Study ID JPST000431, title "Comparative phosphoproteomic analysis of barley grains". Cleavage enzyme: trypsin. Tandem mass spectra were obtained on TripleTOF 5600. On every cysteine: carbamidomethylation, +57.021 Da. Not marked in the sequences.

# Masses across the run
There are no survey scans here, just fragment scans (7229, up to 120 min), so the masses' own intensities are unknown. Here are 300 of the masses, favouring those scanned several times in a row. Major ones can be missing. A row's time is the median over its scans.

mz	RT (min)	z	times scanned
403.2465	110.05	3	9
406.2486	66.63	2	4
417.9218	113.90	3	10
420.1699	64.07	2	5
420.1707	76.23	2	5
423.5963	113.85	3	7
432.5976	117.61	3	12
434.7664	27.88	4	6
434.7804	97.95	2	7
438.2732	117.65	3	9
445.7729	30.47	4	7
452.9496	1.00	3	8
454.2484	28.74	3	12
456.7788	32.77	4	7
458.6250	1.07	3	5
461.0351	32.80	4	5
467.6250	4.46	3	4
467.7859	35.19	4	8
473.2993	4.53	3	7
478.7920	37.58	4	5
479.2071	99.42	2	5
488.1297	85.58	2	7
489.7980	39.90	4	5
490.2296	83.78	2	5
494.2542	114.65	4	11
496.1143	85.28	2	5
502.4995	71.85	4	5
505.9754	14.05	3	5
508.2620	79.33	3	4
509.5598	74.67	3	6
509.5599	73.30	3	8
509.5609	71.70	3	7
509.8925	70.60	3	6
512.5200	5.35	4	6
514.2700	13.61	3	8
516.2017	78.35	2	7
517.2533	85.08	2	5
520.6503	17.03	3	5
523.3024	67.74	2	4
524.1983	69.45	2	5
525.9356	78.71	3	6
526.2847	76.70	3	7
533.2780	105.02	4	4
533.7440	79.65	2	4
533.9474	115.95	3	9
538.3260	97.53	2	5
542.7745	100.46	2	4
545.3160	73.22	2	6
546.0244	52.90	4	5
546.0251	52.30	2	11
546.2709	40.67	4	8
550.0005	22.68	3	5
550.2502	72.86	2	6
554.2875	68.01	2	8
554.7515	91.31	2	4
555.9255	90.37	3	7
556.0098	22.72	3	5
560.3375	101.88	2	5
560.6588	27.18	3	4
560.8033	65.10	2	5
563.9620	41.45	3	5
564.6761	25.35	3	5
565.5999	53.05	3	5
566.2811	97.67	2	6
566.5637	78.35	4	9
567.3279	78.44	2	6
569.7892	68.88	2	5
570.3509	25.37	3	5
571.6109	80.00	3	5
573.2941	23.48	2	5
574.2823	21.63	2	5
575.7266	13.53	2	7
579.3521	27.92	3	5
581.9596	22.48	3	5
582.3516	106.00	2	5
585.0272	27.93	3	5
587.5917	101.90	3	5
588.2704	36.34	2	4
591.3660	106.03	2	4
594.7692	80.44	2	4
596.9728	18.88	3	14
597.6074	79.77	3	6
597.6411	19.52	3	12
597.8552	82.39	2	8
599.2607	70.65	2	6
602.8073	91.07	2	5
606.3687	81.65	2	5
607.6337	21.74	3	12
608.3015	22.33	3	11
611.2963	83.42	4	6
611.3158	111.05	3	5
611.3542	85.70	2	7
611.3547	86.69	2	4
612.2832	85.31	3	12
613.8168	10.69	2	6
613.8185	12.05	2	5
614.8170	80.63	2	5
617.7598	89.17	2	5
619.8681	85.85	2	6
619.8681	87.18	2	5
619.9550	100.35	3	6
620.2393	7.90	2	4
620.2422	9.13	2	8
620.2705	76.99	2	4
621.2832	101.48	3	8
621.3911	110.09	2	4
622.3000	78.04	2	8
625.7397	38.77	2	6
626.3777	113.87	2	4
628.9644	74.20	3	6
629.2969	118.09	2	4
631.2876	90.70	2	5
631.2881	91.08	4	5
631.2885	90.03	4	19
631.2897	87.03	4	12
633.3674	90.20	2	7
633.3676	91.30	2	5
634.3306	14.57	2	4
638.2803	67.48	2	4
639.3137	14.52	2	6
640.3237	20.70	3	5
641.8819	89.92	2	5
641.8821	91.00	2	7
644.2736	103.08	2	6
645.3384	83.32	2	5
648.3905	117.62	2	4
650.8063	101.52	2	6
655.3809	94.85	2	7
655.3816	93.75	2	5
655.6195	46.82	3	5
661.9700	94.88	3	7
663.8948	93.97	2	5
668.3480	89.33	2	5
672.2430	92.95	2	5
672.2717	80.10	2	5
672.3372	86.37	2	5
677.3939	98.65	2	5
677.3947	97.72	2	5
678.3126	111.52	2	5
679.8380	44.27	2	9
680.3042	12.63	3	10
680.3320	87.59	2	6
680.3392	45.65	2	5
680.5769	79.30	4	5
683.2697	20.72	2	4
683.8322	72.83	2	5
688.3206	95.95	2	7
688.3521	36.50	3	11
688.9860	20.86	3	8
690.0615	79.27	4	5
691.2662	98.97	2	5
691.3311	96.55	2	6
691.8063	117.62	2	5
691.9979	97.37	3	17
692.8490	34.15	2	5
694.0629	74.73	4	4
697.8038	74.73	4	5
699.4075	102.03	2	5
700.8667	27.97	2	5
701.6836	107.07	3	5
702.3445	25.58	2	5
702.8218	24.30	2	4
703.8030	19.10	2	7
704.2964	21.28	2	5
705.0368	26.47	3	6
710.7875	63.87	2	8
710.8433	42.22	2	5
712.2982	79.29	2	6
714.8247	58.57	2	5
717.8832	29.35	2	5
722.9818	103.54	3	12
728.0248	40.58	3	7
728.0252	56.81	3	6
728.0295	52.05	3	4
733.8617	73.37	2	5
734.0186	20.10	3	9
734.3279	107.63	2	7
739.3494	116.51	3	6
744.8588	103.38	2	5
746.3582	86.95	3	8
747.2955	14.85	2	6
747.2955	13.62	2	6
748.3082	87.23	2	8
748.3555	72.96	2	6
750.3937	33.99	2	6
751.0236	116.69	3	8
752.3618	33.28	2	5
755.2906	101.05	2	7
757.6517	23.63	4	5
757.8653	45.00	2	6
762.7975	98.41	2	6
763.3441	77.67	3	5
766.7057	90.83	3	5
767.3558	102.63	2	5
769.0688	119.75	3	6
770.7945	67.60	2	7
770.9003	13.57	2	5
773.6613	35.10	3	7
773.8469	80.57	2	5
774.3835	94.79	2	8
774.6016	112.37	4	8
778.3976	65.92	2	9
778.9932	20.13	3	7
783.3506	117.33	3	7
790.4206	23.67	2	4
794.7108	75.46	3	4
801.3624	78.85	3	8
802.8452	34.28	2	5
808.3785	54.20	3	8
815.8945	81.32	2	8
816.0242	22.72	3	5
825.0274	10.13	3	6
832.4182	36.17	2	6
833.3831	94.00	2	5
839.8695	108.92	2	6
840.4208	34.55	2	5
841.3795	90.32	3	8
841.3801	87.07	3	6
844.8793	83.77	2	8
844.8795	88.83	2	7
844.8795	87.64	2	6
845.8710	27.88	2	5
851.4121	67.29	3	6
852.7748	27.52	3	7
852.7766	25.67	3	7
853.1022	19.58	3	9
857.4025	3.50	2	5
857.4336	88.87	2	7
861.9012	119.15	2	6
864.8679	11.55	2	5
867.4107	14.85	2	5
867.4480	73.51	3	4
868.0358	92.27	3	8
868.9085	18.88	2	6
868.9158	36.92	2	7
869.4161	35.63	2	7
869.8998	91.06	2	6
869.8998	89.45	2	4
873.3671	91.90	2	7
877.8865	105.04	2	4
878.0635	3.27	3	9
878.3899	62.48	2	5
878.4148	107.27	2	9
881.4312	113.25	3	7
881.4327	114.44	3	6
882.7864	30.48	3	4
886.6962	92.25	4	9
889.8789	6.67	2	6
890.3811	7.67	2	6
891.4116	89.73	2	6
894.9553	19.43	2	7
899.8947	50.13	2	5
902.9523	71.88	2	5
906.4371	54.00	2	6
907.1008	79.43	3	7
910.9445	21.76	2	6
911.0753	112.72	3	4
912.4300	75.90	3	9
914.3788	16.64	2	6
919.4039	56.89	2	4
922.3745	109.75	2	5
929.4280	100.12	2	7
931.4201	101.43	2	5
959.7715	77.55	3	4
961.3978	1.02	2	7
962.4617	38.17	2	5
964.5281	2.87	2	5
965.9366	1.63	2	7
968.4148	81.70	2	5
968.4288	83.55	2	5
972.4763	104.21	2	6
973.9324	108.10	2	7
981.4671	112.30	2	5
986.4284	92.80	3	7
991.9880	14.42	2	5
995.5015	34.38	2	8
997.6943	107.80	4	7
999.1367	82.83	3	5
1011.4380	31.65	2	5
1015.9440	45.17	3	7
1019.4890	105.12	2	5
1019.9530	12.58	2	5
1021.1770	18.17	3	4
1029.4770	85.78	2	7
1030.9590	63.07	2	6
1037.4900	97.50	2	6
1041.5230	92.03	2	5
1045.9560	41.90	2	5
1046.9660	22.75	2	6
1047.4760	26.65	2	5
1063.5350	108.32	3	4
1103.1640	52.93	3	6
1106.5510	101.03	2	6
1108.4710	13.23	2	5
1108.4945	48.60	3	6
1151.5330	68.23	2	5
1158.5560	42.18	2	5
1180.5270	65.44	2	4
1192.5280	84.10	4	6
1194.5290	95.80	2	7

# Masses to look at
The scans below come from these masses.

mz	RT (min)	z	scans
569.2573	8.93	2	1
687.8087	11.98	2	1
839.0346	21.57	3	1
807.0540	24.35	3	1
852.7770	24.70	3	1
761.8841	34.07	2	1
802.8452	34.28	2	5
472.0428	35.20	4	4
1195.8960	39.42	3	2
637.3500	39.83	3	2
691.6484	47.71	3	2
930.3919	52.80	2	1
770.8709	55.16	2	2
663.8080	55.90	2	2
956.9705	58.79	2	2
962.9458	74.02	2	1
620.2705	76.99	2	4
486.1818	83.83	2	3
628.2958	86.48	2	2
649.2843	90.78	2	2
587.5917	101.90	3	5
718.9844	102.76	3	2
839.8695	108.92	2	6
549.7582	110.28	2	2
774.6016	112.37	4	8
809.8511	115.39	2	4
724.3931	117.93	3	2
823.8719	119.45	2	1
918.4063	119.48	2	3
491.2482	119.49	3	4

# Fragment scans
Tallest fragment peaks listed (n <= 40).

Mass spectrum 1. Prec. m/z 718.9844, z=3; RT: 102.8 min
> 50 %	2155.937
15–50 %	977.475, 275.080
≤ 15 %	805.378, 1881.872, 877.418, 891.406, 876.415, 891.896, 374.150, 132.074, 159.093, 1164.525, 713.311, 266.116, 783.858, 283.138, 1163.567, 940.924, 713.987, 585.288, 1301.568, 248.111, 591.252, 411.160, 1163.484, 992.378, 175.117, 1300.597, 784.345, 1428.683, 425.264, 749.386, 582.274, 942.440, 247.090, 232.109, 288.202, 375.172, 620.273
Identified fragments: 175.117 y1 | 288.202 y2 | 425.264 y3 | 585.288 y4 | 805.378 y6 | 876.415 y7 | 977.475 y8 | 582.274 y9(2+) | 1300.597 y10 | 1428.683 y12 | 891.406 y15(2+) | 940.924 y16(2+) | 275.080 b2 | 374.150 b3 | 247.090 a2 | 713.311 p-17(3+) | 411.160 SEHG internal | 159.093 imm W
Candidate peptides:
1. NCVSEHGAHWTAGYCHLR	99%

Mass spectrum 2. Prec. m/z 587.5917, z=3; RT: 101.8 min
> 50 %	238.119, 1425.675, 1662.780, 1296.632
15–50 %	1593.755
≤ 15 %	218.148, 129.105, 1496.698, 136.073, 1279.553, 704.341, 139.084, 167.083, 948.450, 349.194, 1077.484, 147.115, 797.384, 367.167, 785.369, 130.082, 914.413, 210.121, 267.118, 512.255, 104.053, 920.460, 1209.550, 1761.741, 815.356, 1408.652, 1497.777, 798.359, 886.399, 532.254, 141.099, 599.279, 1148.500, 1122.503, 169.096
Identified fragments: 147.115 y1 | 218.148 y2 | 349.194 y3 | 512.255 y4 | 1296.632 y11 | 1425.675 y12 | 1496.698 y13 | 1593.755 y14 | 797.384 y14(2+) | 1408.652 y12-17 | 704.341 y12-18(2+) | 167.083 b2-98 | 238.119 b3-98 | 367.167 b4-98 | 169.096 PA internal | 599.279 PTRDE internal | 104.053 imm M | 136.073 imm Y
Candidate peptides:
1. S(+79.97)PAEPTRDESVYMAK	99%

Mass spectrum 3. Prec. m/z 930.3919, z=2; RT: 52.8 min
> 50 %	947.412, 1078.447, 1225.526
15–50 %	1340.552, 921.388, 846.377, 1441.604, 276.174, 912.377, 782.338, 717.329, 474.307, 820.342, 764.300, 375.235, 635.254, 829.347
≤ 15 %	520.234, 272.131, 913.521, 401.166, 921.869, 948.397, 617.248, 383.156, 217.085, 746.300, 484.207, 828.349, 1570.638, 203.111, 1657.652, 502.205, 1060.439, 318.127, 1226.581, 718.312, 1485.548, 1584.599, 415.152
Identified fragments: 375.235 y3 | 474.307 y4 | 717.329 y5 | 846.377 y6 | 947.412 y7 | 1078.447 y8 | 1225.526 y9 | 1340.552 y10 | 1441.604 y11 | 1570.638 y12 | 1657.652 y13 | 829.347 y13(2+) | 520.234 b5 | 635.254 b6 | 1485.548 b12 | 1584.599 b13 | 828.349 y6-18 | 1060.439 y8-18 | 820.342 y13-18(2+) | 401.166 b4-18 | 502.205 b5-18 | 617.248 b6-18 | 764.300 b7-18 | 921.388 p-18(2+) | 921.869 p-17(2+) | 318.127 TSE internal
Candidate peptides:
1. TTSETDFMTEY(+79.97)VVTR	99%

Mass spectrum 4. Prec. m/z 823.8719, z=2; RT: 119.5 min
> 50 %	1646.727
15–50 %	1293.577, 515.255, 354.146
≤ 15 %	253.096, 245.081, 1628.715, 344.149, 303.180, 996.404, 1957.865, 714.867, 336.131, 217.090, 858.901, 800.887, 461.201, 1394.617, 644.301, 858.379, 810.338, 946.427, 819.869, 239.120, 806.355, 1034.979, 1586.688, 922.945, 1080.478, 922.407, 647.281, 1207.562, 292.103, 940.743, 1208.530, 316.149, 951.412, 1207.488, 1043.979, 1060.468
Identified fragments: 461.201 y4 | 647.281 y6 | 810.338 y7 | 996.404 y8 | 1293.577 y11 | 1394.617 y12 | 253.096 b2 | 354.146 b3 | 336.131 b3-18
Candidate peptides:
1. DHTPTVWYADNGDR	90%

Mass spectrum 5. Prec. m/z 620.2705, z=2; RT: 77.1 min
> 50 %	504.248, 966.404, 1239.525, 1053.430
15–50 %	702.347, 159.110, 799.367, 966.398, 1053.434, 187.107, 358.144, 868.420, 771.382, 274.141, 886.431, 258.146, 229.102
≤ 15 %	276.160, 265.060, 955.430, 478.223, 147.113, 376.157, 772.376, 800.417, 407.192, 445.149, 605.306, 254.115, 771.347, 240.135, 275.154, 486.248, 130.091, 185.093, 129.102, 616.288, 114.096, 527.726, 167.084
Identified fragments: 147.113 y1 | 407.192 y3 | 504.248 y4 | 702.347 y6 | 966.398 y8 | 1053.434 y9 | 187.107 b2 | 274.141 b3 | 129.102 y1-18 | 258.146 y2-18 | 868.420 y8-98 | 159.110 a2 | 1239.525 p | 185.093 SP internal | 229.102 PM internal | 265.060 PS(+79.97) internal | 358.144 PME internal
Candidate peptides:
1. SVSPS(+79.97)PTPMEK	98%

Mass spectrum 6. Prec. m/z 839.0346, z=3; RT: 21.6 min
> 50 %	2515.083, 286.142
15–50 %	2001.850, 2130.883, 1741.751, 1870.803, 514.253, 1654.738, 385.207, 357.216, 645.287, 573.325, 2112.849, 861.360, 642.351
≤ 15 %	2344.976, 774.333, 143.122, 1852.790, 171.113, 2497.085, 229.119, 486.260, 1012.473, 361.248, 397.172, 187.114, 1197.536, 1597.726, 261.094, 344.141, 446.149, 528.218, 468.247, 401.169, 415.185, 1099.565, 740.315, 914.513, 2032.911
Identified fragments: 361.248 y3 | 573.325 y5 | 740.315 y6 | 1012.473 y9 | 1197.536 y11 | 1597.726 y15 | 1654.738 y16 | 1741.751 y17 | 1870.803 y18 | 2001.850 y19 | 2130.883 y20 | 2344.976 y22 | 171.113 b2 | 286.142 b3 | 385.207 b4 | 514.253 b5 | 645.287 b6 | 774.333 b7 | 861.360 b8 | 642.351 y6-98 | 1099.565 y11-98 | 1852.790 y18-18 | 2032.911 y20-98 | 2112.849 y20-18 | 357.216 a4 | 2515.083 p | 229.119 LD internal | 401.169 DADV internal
Candidate peptides:
1. GLDVEMESGDADVNAGSKS(+79.97)PDTLK	98%

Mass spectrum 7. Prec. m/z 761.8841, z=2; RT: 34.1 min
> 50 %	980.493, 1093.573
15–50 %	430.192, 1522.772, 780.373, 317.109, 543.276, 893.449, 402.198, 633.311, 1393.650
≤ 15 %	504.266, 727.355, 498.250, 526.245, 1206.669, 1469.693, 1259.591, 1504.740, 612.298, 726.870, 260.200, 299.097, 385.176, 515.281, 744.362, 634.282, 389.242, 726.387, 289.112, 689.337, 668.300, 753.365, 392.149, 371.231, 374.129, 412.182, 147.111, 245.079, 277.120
Identified fragments: 147.111 y1 | 260.200 y2 | 389.242 y3 | 504.266 y4 | 633.311 y5 | 780.373 y6 | 893.449 y7 | 980.493 y8 | 1093.573 y9 | 1206.669 y10 | 317.109 b3 | 430.192 b4 | 543.276 b5 | 371.231 y3-18 | 299.097 b3-18 | 412.182 b4-18 | 526.245 b5-17 | 612.298 b6-18 | 289.112 a3 | 402.198 a4 | 515.281 a5 | 753.365 p-17(2+) | 1522.772 p | 277.120 FE internal
Candidate peptides:
1. DSNLLSLFEDEIK	99%

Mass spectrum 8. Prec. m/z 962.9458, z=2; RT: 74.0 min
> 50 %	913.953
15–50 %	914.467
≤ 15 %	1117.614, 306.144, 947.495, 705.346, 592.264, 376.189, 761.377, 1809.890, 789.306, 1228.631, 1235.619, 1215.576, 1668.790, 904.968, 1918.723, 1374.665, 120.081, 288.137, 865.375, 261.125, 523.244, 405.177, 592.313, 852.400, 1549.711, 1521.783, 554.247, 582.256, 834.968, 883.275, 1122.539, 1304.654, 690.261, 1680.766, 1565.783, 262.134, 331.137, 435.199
Identified fragments: 376.189 y3 | 523.244 y4 | 690.261 y5 | 1215.576 y10 | 306.144 b3 | 582.256 b5 | 1122.539 b10 | 1235.619 b11 | 1549.711 b13 | 592.264 y5-98 | 705.346 y6-98 | 947.495 y8-98 | 1117.614 y10-98 | 1521.783 y13-98 | 761.377 y13-98(2+) | 288.137 b3-18 | 435.199 b4-18 | 1304.654 b12-98 | 1565.783 b14-98 | 913.953 p-98(2+) | 405.177 FEQ internal | 120.081 imm F
Candidate peptides:
1. SAFFEQGLNKLS(+79.97)FNDK	99%

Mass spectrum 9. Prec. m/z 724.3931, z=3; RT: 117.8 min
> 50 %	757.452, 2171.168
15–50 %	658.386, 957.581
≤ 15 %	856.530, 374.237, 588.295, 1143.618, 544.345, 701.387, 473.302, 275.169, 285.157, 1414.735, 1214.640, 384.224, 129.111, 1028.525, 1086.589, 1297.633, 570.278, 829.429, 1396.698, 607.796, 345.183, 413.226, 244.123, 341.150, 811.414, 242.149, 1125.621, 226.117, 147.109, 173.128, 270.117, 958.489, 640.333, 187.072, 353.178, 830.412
Identified fragments: 147.109 y1 | 275.169 y3 | 374.237 y4 | 473.302 y5 | 544.345 y6 | 658.386 y7 | 757.452 y8 | 856.530 y9 | 957.581 y10 | 1086.589 y11 | 1143.618 y12 | 244.123 b2 | 345.183 b3 | 588.295 b6 | 701.387 b7 | 829.429 b8 | 1028.525 b10 | 607.796 b12(2+) | 1414.735 b14 | 1125.621 y12-18 | 226.117 b2-18 | 570.278 b6-18 | 811.414 b8-18 | 1297.633 b13-18 | 1396.698 b14-18 | 187.072 GE internal | 242.149 LQ internal | 384.224 VVNA internal
Candidate peptides:
1. DKTGSVLQQAGETVVNAVVGAK	99%

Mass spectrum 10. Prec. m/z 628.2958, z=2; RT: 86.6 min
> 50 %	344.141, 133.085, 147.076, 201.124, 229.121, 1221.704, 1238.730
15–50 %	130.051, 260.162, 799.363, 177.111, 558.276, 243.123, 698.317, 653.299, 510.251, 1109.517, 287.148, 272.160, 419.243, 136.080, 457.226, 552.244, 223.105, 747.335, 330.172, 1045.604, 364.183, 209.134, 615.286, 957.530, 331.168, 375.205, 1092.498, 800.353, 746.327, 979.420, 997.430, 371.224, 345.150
Identified fragments: 147.076 y1 | 260.162 y2 | 510.251 y4 | 698.317 y6 | 799.363 y7 | 229.121 b2 | 344.141 b3 | 457.226 b4 | 558.276 b5 | 746.327 b7 | 1109.517 b10 | 130.051 y1-17 | 201.124 a2 | 272.160 ITG internal | 364.183 SYI internal
Candidate peptides:
1. DLDITGMSYIQ	99%

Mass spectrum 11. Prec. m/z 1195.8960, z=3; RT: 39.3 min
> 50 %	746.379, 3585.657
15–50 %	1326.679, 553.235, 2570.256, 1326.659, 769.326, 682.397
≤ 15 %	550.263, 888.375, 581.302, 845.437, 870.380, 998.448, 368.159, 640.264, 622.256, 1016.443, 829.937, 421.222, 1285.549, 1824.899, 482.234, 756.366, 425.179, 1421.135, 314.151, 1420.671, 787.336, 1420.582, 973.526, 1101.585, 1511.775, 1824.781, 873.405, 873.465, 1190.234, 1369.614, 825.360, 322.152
Identified fragments: 322.152 y2 | 421.222 y3 | 550.263 y4 | 746.379 y6 | 973.526 y8 | 1101.585 y9 | 1326.679 y11 | 1511.775 y13 | 2570.256 y22 | 368.159 b3 | 425.179 b4 | 553.235 b5 | 640.264 b6 | 787.336 b7 | 888.375 b8 | 1016.443 b9 | 1369.614 b12 | 622.256 b6-18 | 769.326 b7-18 | 870.380 b8-18 | 998.448 b9-18 | 1190.234 p-17(3+) | 3585.657 p | 482.234 QPQQ internal | 581.302 PQQQV internal
Candidate peptides:
1. (-17.03)-QQQGQSFTQPQQQQSQSFGQPQQQVPVEVM(+15.99)R	99%

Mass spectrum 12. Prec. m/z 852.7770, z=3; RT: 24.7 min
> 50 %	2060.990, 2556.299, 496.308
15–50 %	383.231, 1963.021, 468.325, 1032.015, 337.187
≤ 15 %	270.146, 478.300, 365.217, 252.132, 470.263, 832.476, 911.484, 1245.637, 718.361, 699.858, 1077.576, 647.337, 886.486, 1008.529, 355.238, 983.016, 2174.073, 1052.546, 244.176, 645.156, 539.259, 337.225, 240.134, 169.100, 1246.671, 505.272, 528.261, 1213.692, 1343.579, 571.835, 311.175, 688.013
Identified fragments: none made
Candidate peptides: none found

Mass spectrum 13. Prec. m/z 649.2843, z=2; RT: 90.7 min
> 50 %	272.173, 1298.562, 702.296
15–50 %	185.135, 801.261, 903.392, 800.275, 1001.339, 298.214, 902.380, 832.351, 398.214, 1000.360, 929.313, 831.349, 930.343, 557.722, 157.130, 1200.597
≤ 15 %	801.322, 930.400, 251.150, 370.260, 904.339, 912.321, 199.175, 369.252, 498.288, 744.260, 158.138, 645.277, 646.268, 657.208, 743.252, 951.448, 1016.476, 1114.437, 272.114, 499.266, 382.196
Identified fragments: 272.173 y2 | 743.252 y6 | 800.275 y7 | 929.313 y8 | 1000.360 y9 | 298.214 b3 | 369.252 b4 | 498.288 b5 | 398.214 y4-98 | 645.277 y6-98 | 702.296 y7-98 | 831.349 y8-98 | 902.380 y9-98
Candidate peptides:
1. ALIAEGSCGS(+79.97)PR	98%

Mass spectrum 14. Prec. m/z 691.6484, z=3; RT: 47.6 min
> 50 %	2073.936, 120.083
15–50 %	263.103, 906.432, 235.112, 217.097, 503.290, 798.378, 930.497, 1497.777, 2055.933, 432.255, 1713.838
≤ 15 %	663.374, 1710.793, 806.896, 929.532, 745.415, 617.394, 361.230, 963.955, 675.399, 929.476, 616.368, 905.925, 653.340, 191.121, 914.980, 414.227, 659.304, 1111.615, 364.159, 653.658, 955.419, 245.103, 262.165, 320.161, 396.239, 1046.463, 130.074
Identified fragments: 432.255 y4 | 503.290 y5 | 616.368 y6 | 745.415 y7 | 905.925 y17(2+) | 263.103 b2 | 1111.615 y11-98 | 1046.463 b10-98 | 1713.838 b17-98 | 235.112 a2 | 120.083 imm F
Candidate peptides:
1. FDTDGDGRIS(+79.97)PSELAAVSR	75%
2. FDTDGDGRISPS(+79.97)ELAAVSR	10%
3. FDT(+79.97)DGDGRISPSELAAVSR	5%
Localization is not certain.

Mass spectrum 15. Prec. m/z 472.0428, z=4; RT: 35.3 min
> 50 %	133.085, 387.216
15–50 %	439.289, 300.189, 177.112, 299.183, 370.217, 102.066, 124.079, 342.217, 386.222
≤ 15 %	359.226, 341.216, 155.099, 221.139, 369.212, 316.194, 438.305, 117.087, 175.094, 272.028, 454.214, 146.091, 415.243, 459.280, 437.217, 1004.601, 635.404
Identified fragments: none made
Candidate peptides: unidentified

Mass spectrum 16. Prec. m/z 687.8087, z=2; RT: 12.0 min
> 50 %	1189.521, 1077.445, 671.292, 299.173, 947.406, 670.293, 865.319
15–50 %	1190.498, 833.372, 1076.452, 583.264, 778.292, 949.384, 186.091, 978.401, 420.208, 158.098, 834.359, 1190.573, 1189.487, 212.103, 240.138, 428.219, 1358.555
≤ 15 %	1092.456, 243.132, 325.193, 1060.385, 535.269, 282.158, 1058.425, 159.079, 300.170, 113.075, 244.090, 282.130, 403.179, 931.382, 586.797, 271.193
Identified fragments: 420.208 y3 | 583.264 y4 | 670.293 y5 | 833.372 y6 | 947.406 y7 | 1076.452 y8 | 1189.521 y9 | 186.091 b2 | 299.173 b3 | 428.219 b4 | 403.179 y3-17 | 1058.425 y8-18
Candidate peptides:
1. NALENYSYNMR	99%

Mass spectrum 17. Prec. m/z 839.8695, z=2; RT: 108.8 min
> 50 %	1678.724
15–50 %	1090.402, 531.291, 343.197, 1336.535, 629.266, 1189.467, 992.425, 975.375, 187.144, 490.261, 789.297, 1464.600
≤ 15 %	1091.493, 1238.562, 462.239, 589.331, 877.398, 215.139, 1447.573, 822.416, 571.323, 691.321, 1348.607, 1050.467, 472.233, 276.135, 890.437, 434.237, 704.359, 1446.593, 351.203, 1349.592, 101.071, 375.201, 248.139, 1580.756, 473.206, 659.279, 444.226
Identified fragments: 351.203 y3 | 629.266 y5 | 789.297 y6 | 975.375 y7 | 1090.402 y8 | 1189.467 y9 | 1336.535 y10 | 1464.600 y11 | 215.139 b2 | 343.197 b3 | 490.261 b4 | 589.331 b5 | 704.359 b6 | 890.437 b7 | 1050.467 b8 | 434.237 y4-98 | 531.291 y5-98 | 691.321 y6-98 | 877.398 y7-98 | 992.425 y8-98 | 1091.493 y9-98 | 1238.562 y10-98 | 1446.593 y11-18 | 1447.573 y11-17 | 571.323 b5-18 | 187.144 a2 | 1678.724 p | 248.139 QF-28 internal | 276.135 QF internal | 375.201 QFV internal | 101.071 imm Q
Candidate peptides:
1. TIQFVDWCPT(+79.97)GFK	99%

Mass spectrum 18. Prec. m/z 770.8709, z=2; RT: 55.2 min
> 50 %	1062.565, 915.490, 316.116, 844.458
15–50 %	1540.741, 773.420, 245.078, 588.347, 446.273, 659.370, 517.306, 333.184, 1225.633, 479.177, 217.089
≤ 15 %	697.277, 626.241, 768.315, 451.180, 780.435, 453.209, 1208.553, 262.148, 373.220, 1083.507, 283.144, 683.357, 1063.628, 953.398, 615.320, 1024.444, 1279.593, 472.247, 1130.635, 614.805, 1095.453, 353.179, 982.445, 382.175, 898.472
Identified fragments: 262.148 y2 | 333.184 y3 | 446.273 y4 | 517.306 y5 | 588.347 y6 | 773.420 y8 | 844.458 y9 | 915.490 y10 | 1062.565 y11 | 1225.633 y12 | 245.078 b2 | 316.116 b3 | 479.177 b4 | 626.241 b5 | 697.277 b6 | 768.315 b7 | 953.398 b9 | 1024.444 b10 | 1095.453 b11 | 1208.553 b12 | 1279.593 b13 | 898.472 y10-17 | 451.180 a4 | 1540.741 p | 382.175 AYF internal | 453.209 AYFA internal
Candidate peptides:
1. DEAYFAANAAALASR	99%

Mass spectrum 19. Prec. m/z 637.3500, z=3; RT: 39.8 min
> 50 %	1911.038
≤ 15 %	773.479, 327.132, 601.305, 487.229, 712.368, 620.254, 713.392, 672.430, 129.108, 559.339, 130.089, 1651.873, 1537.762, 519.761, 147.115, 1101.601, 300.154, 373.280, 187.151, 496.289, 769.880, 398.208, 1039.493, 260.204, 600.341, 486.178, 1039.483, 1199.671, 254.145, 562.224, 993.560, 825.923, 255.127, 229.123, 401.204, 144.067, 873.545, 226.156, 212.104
Identified fragments: 147.115 y1 | 373.280 y3 | 559.339 y5 | 672.430 y6 | 773.479 y7 | 1101.601 y11 | 487.229 b4 | 712.368 b6 | 519.761 b10(2+) | 1537.762 b15 | 825.923 b16(2+) | 212.104 PGG internal | 300.154 LGE internal | 327.132 PGGD internal | 401.204 TLGE internal
Candidate peptides:
1. DTNRPKPGGDVTLGELLK	99%

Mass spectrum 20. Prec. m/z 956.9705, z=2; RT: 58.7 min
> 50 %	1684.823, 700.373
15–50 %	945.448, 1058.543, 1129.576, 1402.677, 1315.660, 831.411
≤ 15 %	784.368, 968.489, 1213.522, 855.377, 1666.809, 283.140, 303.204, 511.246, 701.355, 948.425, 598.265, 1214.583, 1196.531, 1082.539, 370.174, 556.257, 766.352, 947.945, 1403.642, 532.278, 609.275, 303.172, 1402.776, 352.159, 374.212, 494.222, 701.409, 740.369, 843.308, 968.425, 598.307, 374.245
Identified fragments: 303.172 y3 | 374.212 y4 | 532.278 y6 | 700.373 y8 | 831.411 y9 | 945.448 y10 | 1058.543 y11 | 1129.576 y12 | 1315.660 y13 | 1402.677 y14 | 1684.823 y17 | 511.246 b5 | 784.368 b7 | 968.489 b9 | 1082.539 b10 | 1666.809 y17-18 | 494.222 b5-17 | 766.352 b7-18 | 1196.531 b11-17 | 283.140 PGQ internal | 370.174 PGQS internal
Candidate peptides:
1. LDPGQSWALNMPAGTAGAR	99%

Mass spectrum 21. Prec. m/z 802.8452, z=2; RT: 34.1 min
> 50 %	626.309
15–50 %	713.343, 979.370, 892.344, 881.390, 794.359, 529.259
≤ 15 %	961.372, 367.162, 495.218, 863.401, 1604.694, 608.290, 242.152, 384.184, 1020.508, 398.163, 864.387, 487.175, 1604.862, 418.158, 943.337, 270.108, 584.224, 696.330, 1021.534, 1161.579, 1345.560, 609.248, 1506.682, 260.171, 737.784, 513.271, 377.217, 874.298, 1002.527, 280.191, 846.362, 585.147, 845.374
Identified fragments: 529.259 y5 | 626.309 y6 | 713.343 y7 | 418.158 b5 | 585.147 b6 | 892.344 b9 | 979.370 b10 | 608.290 y6-18 | 696.330 y7-17 | 1002.527 y10-18 | 487.175 b6-98 | 584.224 b7-98 | 794.359 b9-98 | 881.390 b10-98 | 961.372 b10-18 | 270.108 PGD internal | 367.162 PPGD internal | 398.163 PGDQ internal | 495.218 PPGDQ internal
Candidate peptides:
1. TGSGDS(+79.97)PPISPPGDQI	90%

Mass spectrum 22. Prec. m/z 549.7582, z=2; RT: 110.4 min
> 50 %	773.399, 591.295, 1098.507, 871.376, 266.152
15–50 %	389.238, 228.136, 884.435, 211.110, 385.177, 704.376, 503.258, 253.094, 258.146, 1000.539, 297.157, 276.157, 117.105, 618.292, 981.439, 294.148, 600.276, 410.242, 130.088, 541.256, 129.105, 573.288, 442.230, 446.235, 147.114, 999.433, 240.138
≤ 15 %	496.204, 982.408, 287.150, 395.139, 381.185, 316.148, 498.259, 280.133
Identified fragments: 147.114 y1 | 276.157 y2 | 389.238 y3 | 591.295 y5 | 704.376 y6 | 871.376 y7 | 999.433 y8 | 228.136 b2 | 395.139 b3 | 130.088 y1-17 | 258.146 y2-18 | 573.288 y5-18 | 287.150 y5-18(2+) | 773.399 y7-98 | 981.439 y8-18 | 982.408 y8-17 | 211.110 b2-17 | 297.157 b3-98 | 410.242 b4-98 | 1098.507 p | 316.148 ISD internal
Candidate peptides:
1. VQS(+79.97)ISDLEK	98%

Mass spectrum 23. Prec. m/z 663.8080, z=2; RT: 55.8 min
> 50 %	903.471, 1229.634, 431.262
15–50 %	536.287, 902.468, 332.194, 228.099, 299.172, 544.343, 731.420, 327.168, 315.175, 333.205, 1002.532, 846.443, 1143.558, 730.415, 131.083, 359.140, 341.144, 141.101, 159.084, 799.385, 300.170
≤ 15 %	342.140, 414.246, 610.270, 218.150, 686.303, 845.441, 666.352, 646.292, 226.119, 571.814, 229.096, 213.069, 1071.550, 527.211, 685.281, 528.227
Identified fragments: 218.150 y2 | 332.194 y3 | 431.262 y4 | 544.343 y5 | 730.415 y6 | 845.441 y7 | 902.468 y8 | 1071.550 y10-17 | 536.287 y10-17(2+) | 228.099 b3-98 | 327.168 b4-98 | 685.281 b7-98
Candidate peptides:
1. S(+79.97)ASVGDWIVNAK	60%
2. SAS(+79.97)VGDWIVNAK	35%
Localization is not certain.

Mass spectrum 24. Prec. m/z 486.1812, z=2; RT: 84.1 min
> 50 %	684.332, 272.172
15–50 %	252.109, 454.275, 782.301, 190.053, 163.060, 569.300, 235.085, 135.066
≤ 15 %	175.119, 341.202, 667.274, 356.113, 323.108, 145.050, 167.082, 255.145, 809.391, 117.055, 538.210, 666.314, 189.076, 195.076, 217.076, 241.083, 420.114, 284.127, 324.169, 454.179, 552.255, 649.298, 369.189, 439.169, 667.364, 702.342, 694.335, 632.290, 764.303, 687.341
Identified fragments: 175.119 y1 | 272.172 y2 | 439.169 y3 | 552.255 y4 | 667.274 y5 | 782.301 y6 | 190.053 b1 | 420.114 b3 | 255.145 y2-17 | 454.275 y4-98 | 569.300 y5-98 | 684.332 y6-98 | 764.303 y6-18 | 241.083 b2-64 | 454.179 p-64(2+)
Candidate peptides:
1. (+42.01)-M(+15.99)DDLS(+79.97)PR	99%

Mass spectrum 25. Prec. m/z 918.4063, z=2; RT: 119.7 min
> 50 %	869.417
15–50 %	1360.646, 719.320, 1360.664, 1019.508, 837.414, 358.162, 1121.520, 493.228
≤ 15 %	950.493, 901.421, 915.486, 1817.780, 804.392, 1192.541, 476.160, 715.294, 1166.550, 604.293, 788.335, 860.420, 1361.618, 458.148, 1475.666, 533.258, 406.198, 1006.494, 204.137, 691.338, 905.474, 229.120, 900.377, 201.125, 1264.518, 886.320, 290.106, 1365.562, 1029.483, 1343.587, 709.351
Identified fragments: 204.137 y2 | 406.198 y4 | 493.228 y5 | 719.320 y7 | 886.320 y8 | 1264.518 y11 | 1365.562 y12 | 229.120 b2 | 358.162 b3 | 709.351 b6 | 837.414 b7 | 950.493 b8 | 1343.587 b11 | 788.335 y8-98 | 901.421 y9-98 | 1029.483 y10-98 | 1166.550 y11-98 | 691.338 b6-18 | 1019.508 b9-98 | 201.125 a2 | 869.417 p-98(2+)
Candidate peptides:
1. DIEITHQIS(+79.97)PESSDGK	99%
Likely also present: DASSDPAADTTSLADAEAK, charge 2, m/z 918.41; its peaks: 476.160 b5 | 533.258 y5 | 604.293 y6 | 715.294 b8 | 1360.664 y14

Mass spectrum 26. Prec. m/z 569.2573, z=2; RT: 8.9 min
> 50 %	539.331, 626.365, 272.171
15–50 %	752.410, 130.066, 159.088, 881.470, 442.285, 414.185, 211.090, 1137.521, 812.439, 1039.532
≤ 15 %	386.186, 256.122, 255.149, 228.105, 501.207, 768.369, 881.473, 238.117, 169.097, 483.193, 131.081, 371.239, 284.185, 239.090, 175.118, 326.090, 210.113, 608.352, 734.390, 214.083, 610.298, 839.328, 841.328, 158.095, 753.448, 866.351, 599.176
Identified fragments: 175.118 y1 | 272.171 y2 | 371.239 y3 | 442.285 y4 | 539.331 y5 | 626.365 y6 | 812.439 y7 | 599.176 b5 | 866.351 b8 | 158.095 y1-17 | 255.149 y2-17 | 608.352 y6-18 | 881.470 y8-98 | 414.185 b4-98 | 501.207 b5-98 | 768.369 b8-98 | 131.081 a2 | 169.097 PA internal
Candidate peptides:
1. SAS(+79.97)WSPAVPR	90%
2. S(+79.97)ASWSPAVPR	10%
Localization is not certain.

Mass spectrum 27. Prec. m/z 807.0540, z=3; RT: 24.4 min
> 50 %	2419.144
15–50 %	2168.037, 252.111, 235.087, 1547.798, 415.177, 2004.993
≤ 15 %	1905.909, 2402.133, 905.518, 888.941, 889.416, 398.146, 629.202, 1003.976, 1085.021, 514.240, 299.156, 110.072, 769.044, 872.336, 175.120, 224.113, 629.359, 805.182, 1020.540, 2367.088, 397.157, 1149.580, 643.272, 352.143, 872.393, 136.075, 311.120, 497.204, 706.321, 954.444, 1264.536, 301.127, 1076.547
Identified fragments: 175.120 y1 | 905.518 y7 | 1020.540 y8 | 1149.580 y9 | 1547.798 y13 | 888.941 y16(2+) | 1905.909 y17 | 2004.993 y18 | 2168.037 y19 | 252.111 b2 | 415.177 b3 | 514.240 b4 | 643.272 b5 | 872.336 b8 | 235.087 b2-17 | 397.157 b3-18 | 398.146 b3-17 | 224.113 a2 | 2419.144 p | 301.127 HY internal | 110.072 imm H | 136.075 imm Y
Candidate peptides:
1. NHYVEGGDAGNREDYINQLVR	90%

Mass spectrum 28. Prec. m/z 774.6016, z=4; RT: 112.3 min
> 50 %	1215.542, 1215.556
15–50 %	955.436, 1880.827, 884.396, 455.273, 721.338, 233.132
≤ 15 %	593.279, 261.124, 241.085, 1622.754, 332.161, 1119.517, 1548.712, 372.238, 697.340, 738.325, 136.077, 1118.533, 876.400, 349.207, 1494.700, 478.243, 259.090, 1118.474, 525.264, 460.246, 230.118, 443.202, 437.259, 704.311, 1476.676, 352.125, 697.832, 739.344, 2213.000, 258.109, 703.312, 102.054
Identified fragments: 349.207 y3 | 478.243 y4 | 593.279 y5 | 884.396 y7 | 955.436 y8 | 1215.556 y10 | 372.238 b3 | 721.338 b6 | 525.264 b9(2+) | 697.340 b12(2+) | 1494.700 b13 | 1622.754 b14 | 876.400 b15(2+) | 1880.827 b16 | 460.246 y4-18 | 703.312 y6-18 | 455.273 b4-98 | 704.311 b6-17 | 1118.533 b10-18 | 1119.517 b10-17 | 1476.676 b13-18 | 739.344 b13-17(2+) | 258.109 QE internal | 259.090 EE internal | 261.124 PY internal | 332.161 PYA internal | 102.054 imm E | 136.077 imm Y
Candidate peptides:
1. RSKT(+79.97)PASLQSQETQEEPYAYQDETTK	75%
2. RSKTPAS(+79.97)LQSQETQEEPYAYQDETTK	15%
Localization is not certain.

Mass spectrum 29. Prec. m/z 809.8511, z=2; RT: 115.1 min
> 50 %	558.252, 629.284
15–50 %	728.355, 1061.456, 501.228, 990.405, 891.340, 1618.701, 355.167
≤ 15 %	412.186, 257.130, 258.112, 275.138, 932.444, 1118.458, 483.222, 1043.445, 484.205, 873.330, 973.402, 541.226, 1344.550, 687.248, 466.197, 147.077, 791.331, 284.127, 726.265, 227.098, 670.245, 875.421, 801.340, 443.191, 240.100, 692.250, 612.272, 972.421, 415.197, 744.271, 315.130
Identified fragments: 147.077 y1 | 275.138 y2 | 501.228 y4 | 558.252 y5 | 629.284 y6 | 728.355 y7 | 875.421 y8 | 932.444 y9 | 315.130 b3 | 443.191 b4 | 687.248 b6 | 744.271 b7 | 891.340 b8 | 990.405 b9 | 1061.456 b10 | 1118.458 b11 | 1344.550 b13 | 258.112 y2-17 | 483.222 y4-18 | 484.205 y4-17 | 541.226 y5-17 | 612.272 y6-17 | 670.245 b6-17 | 726.265 b7-18 | 873.330 b8-18 | 972.421 b9-18 | 973.402 b9-17 | 1043.445 b10-18 | 801.340 p-17(2+)
Candidate peptides:
1. AQDQDEGFVAGPEQQ	99%

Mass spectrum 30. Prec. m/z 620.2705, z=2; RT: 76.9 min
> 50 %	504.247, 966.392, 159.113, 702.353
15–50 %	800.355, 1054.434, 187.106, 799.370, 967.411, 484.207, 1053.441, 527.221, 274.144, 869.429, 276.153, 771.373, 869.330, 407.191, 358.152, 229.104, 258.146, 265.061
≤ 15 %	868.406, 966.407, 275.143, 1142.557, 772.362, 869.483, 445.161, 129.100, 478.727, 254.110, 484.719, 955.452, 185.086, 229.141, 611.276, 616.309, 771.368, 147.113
Same precursor as scan 5 and at about the same time. The peaks in common include scan 5's b2, b3, y1, y3, y4, y6, y8 and y9.
Identified fragments: 147.113 y1 | 276.153 y2 | 407.191 y3 | 504.247 y4 | 702.353 y6 | 869.330 y7 | 966.407 y8 | 1053.441 y9 | 527.221 y9(2+) | 187.106 b2 | 274.144 b3 | 258.146 y2-18 | 771.373 y7-98 | 955.452 y9-98 | 159.113 a2 | 611.276 p-18(2+) | 265.061 PS(+79.97) internal
Candidate peptides:
1. SVSPS(+79.97)PTPMEK	99%

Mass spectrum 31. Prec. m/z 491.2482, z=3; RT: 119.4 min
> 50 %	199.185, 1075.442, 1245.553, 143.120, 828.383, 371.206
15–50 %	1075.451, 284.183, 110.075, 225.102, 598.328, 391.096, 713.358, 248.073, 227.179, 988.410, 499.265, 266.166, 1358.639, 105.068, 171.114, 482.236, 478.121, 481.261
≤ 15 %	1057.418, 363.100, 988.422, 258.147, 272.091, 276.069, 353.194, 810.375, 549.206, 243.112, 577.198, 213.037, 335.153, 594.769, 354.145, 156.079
Identified fragments: 371.206 y3 | 499.265 y4 | 598.328 y5 | 713.358 y6 | 828.383 y7 | 988.410 y8 | 1075.451 y9 | 594.769 y10(2+) | 1245.553 y11 | 1358.639 y12 | 227.179 b2 | 353.194 y3-18 | 481.261 y4-18 | 482.236 y4-17 | 810.375 y7-18 | 171.114 LG internal | 248.073 SC internal | 258.147 GIS internal | 363.100 SCD internal | 478.121 SCDD internal
Candidate peptides:
1. LLGISCDDVQSHK	90%

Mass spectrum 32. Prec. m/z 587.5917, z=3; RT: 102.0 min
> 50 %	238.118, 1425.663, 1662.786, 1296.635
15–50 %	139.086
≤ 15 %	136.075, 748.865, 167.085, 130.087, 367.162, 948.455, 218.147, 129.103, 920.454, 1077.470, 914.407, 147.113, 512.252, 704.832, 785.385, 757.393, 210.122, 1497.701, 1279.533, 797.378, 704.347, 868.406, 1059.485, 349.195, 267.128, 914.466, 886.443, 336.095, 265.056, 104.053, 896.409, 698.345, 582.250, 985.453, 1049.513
The same precursor as scan 2 and at about the same time. Shared peaks include scan 2's y1, y2, y3, y4, y11, y12 and y14(2+).
Identified fragments: 147.113 y1 | 218.147 y2 | 349.195 y3 | 512.252 y4 | 698.345 y6 | 1296.635 y11 | 1425.663 y12 | 748.865 y13(2+) | 797.378 y14(2+) | 265.056 b2 | 336.095 b3 | 129.103 y1-18 | 130.087 y1-17 | 704.832 y12-17(2+) | 167.085 b2-98 | 238.118 b3-98 | 367.162 b4-98 | 104.053 imm M | 136.075 imm Y
Candidate peptides:
1. S(+79.97)PAEPTRDESVYMAK	99%

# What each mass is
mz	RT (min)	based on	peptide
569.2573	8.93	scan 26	SAS(+79.97)WSPAVPR (site uncertain)
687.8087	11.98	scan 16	NALENYSYNMR
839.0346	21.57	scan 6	GLDVEMESGDADVNAGSKS(+79.97)PDTLK
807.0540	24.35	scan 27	NHYVEGGDAGNREDYINQLVR
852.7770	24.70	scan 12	unknown
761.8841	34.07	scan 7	DSNLLSLFEDEIK
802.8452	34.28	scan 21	TGSGDS(+79.97)PPISPPGDQI
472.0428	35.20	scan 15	unknown
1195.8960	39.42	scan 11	(-17.03)-QQQGQSFTQPQQQQSQSFGQPQQQVPVEVM(+15.99)R
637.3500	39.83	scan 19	DTNRPKPGGDVTLGELLK
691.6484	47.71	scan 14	FDTDGDGRIS(+79.97)PSELAAVSR (site uncertain)
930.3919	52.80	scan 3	TTSETDFMTEY(+79.97)VVTR
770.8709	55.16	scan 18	DEAYFAANAAALASR
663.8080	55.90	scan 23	S(+79.97)ASVGDWIVNAK (site uncertain)
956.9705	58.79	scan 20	LDPGQSWALNMPAGTAGAR
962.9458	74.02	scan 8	SAFFEQGLNKLS(+79.97)FNDK
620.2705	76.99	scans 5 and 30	SVSPS(+79.97)PTPMEK
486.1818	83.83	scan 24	(+42.01)-M(+15.99)DDLS(+79.97)PR
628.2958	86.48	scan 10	DLDITGMSYIQ
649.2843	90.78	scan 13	ALIAEGSCGS(+79.97)PR
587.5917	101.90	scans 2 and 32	S(+79.97)PAEPTRDESVYMAK
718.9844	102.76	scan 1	NCVSEHGAHWTAGYCHLR
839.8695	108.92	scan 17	TIQFVDWCPT(+79.97)GFK
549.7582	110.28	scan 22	VQS(+79.97)ISDLEK
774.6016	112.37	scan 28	RSKT(+79.97)PASLQSQETQEEPYAYQDETTK (site uncertain)
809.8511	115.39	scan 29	AQDQDEGFVAGPEQQ
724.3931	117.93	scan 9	DKTGSVLQQAGETVVNAVVGAK
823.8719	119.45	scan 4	DHTPTVWYADNGDR
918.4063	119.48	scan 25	DIEITHQIS(+79.97)PESSDGK
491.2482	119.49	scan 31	LLGISCDDVQSHK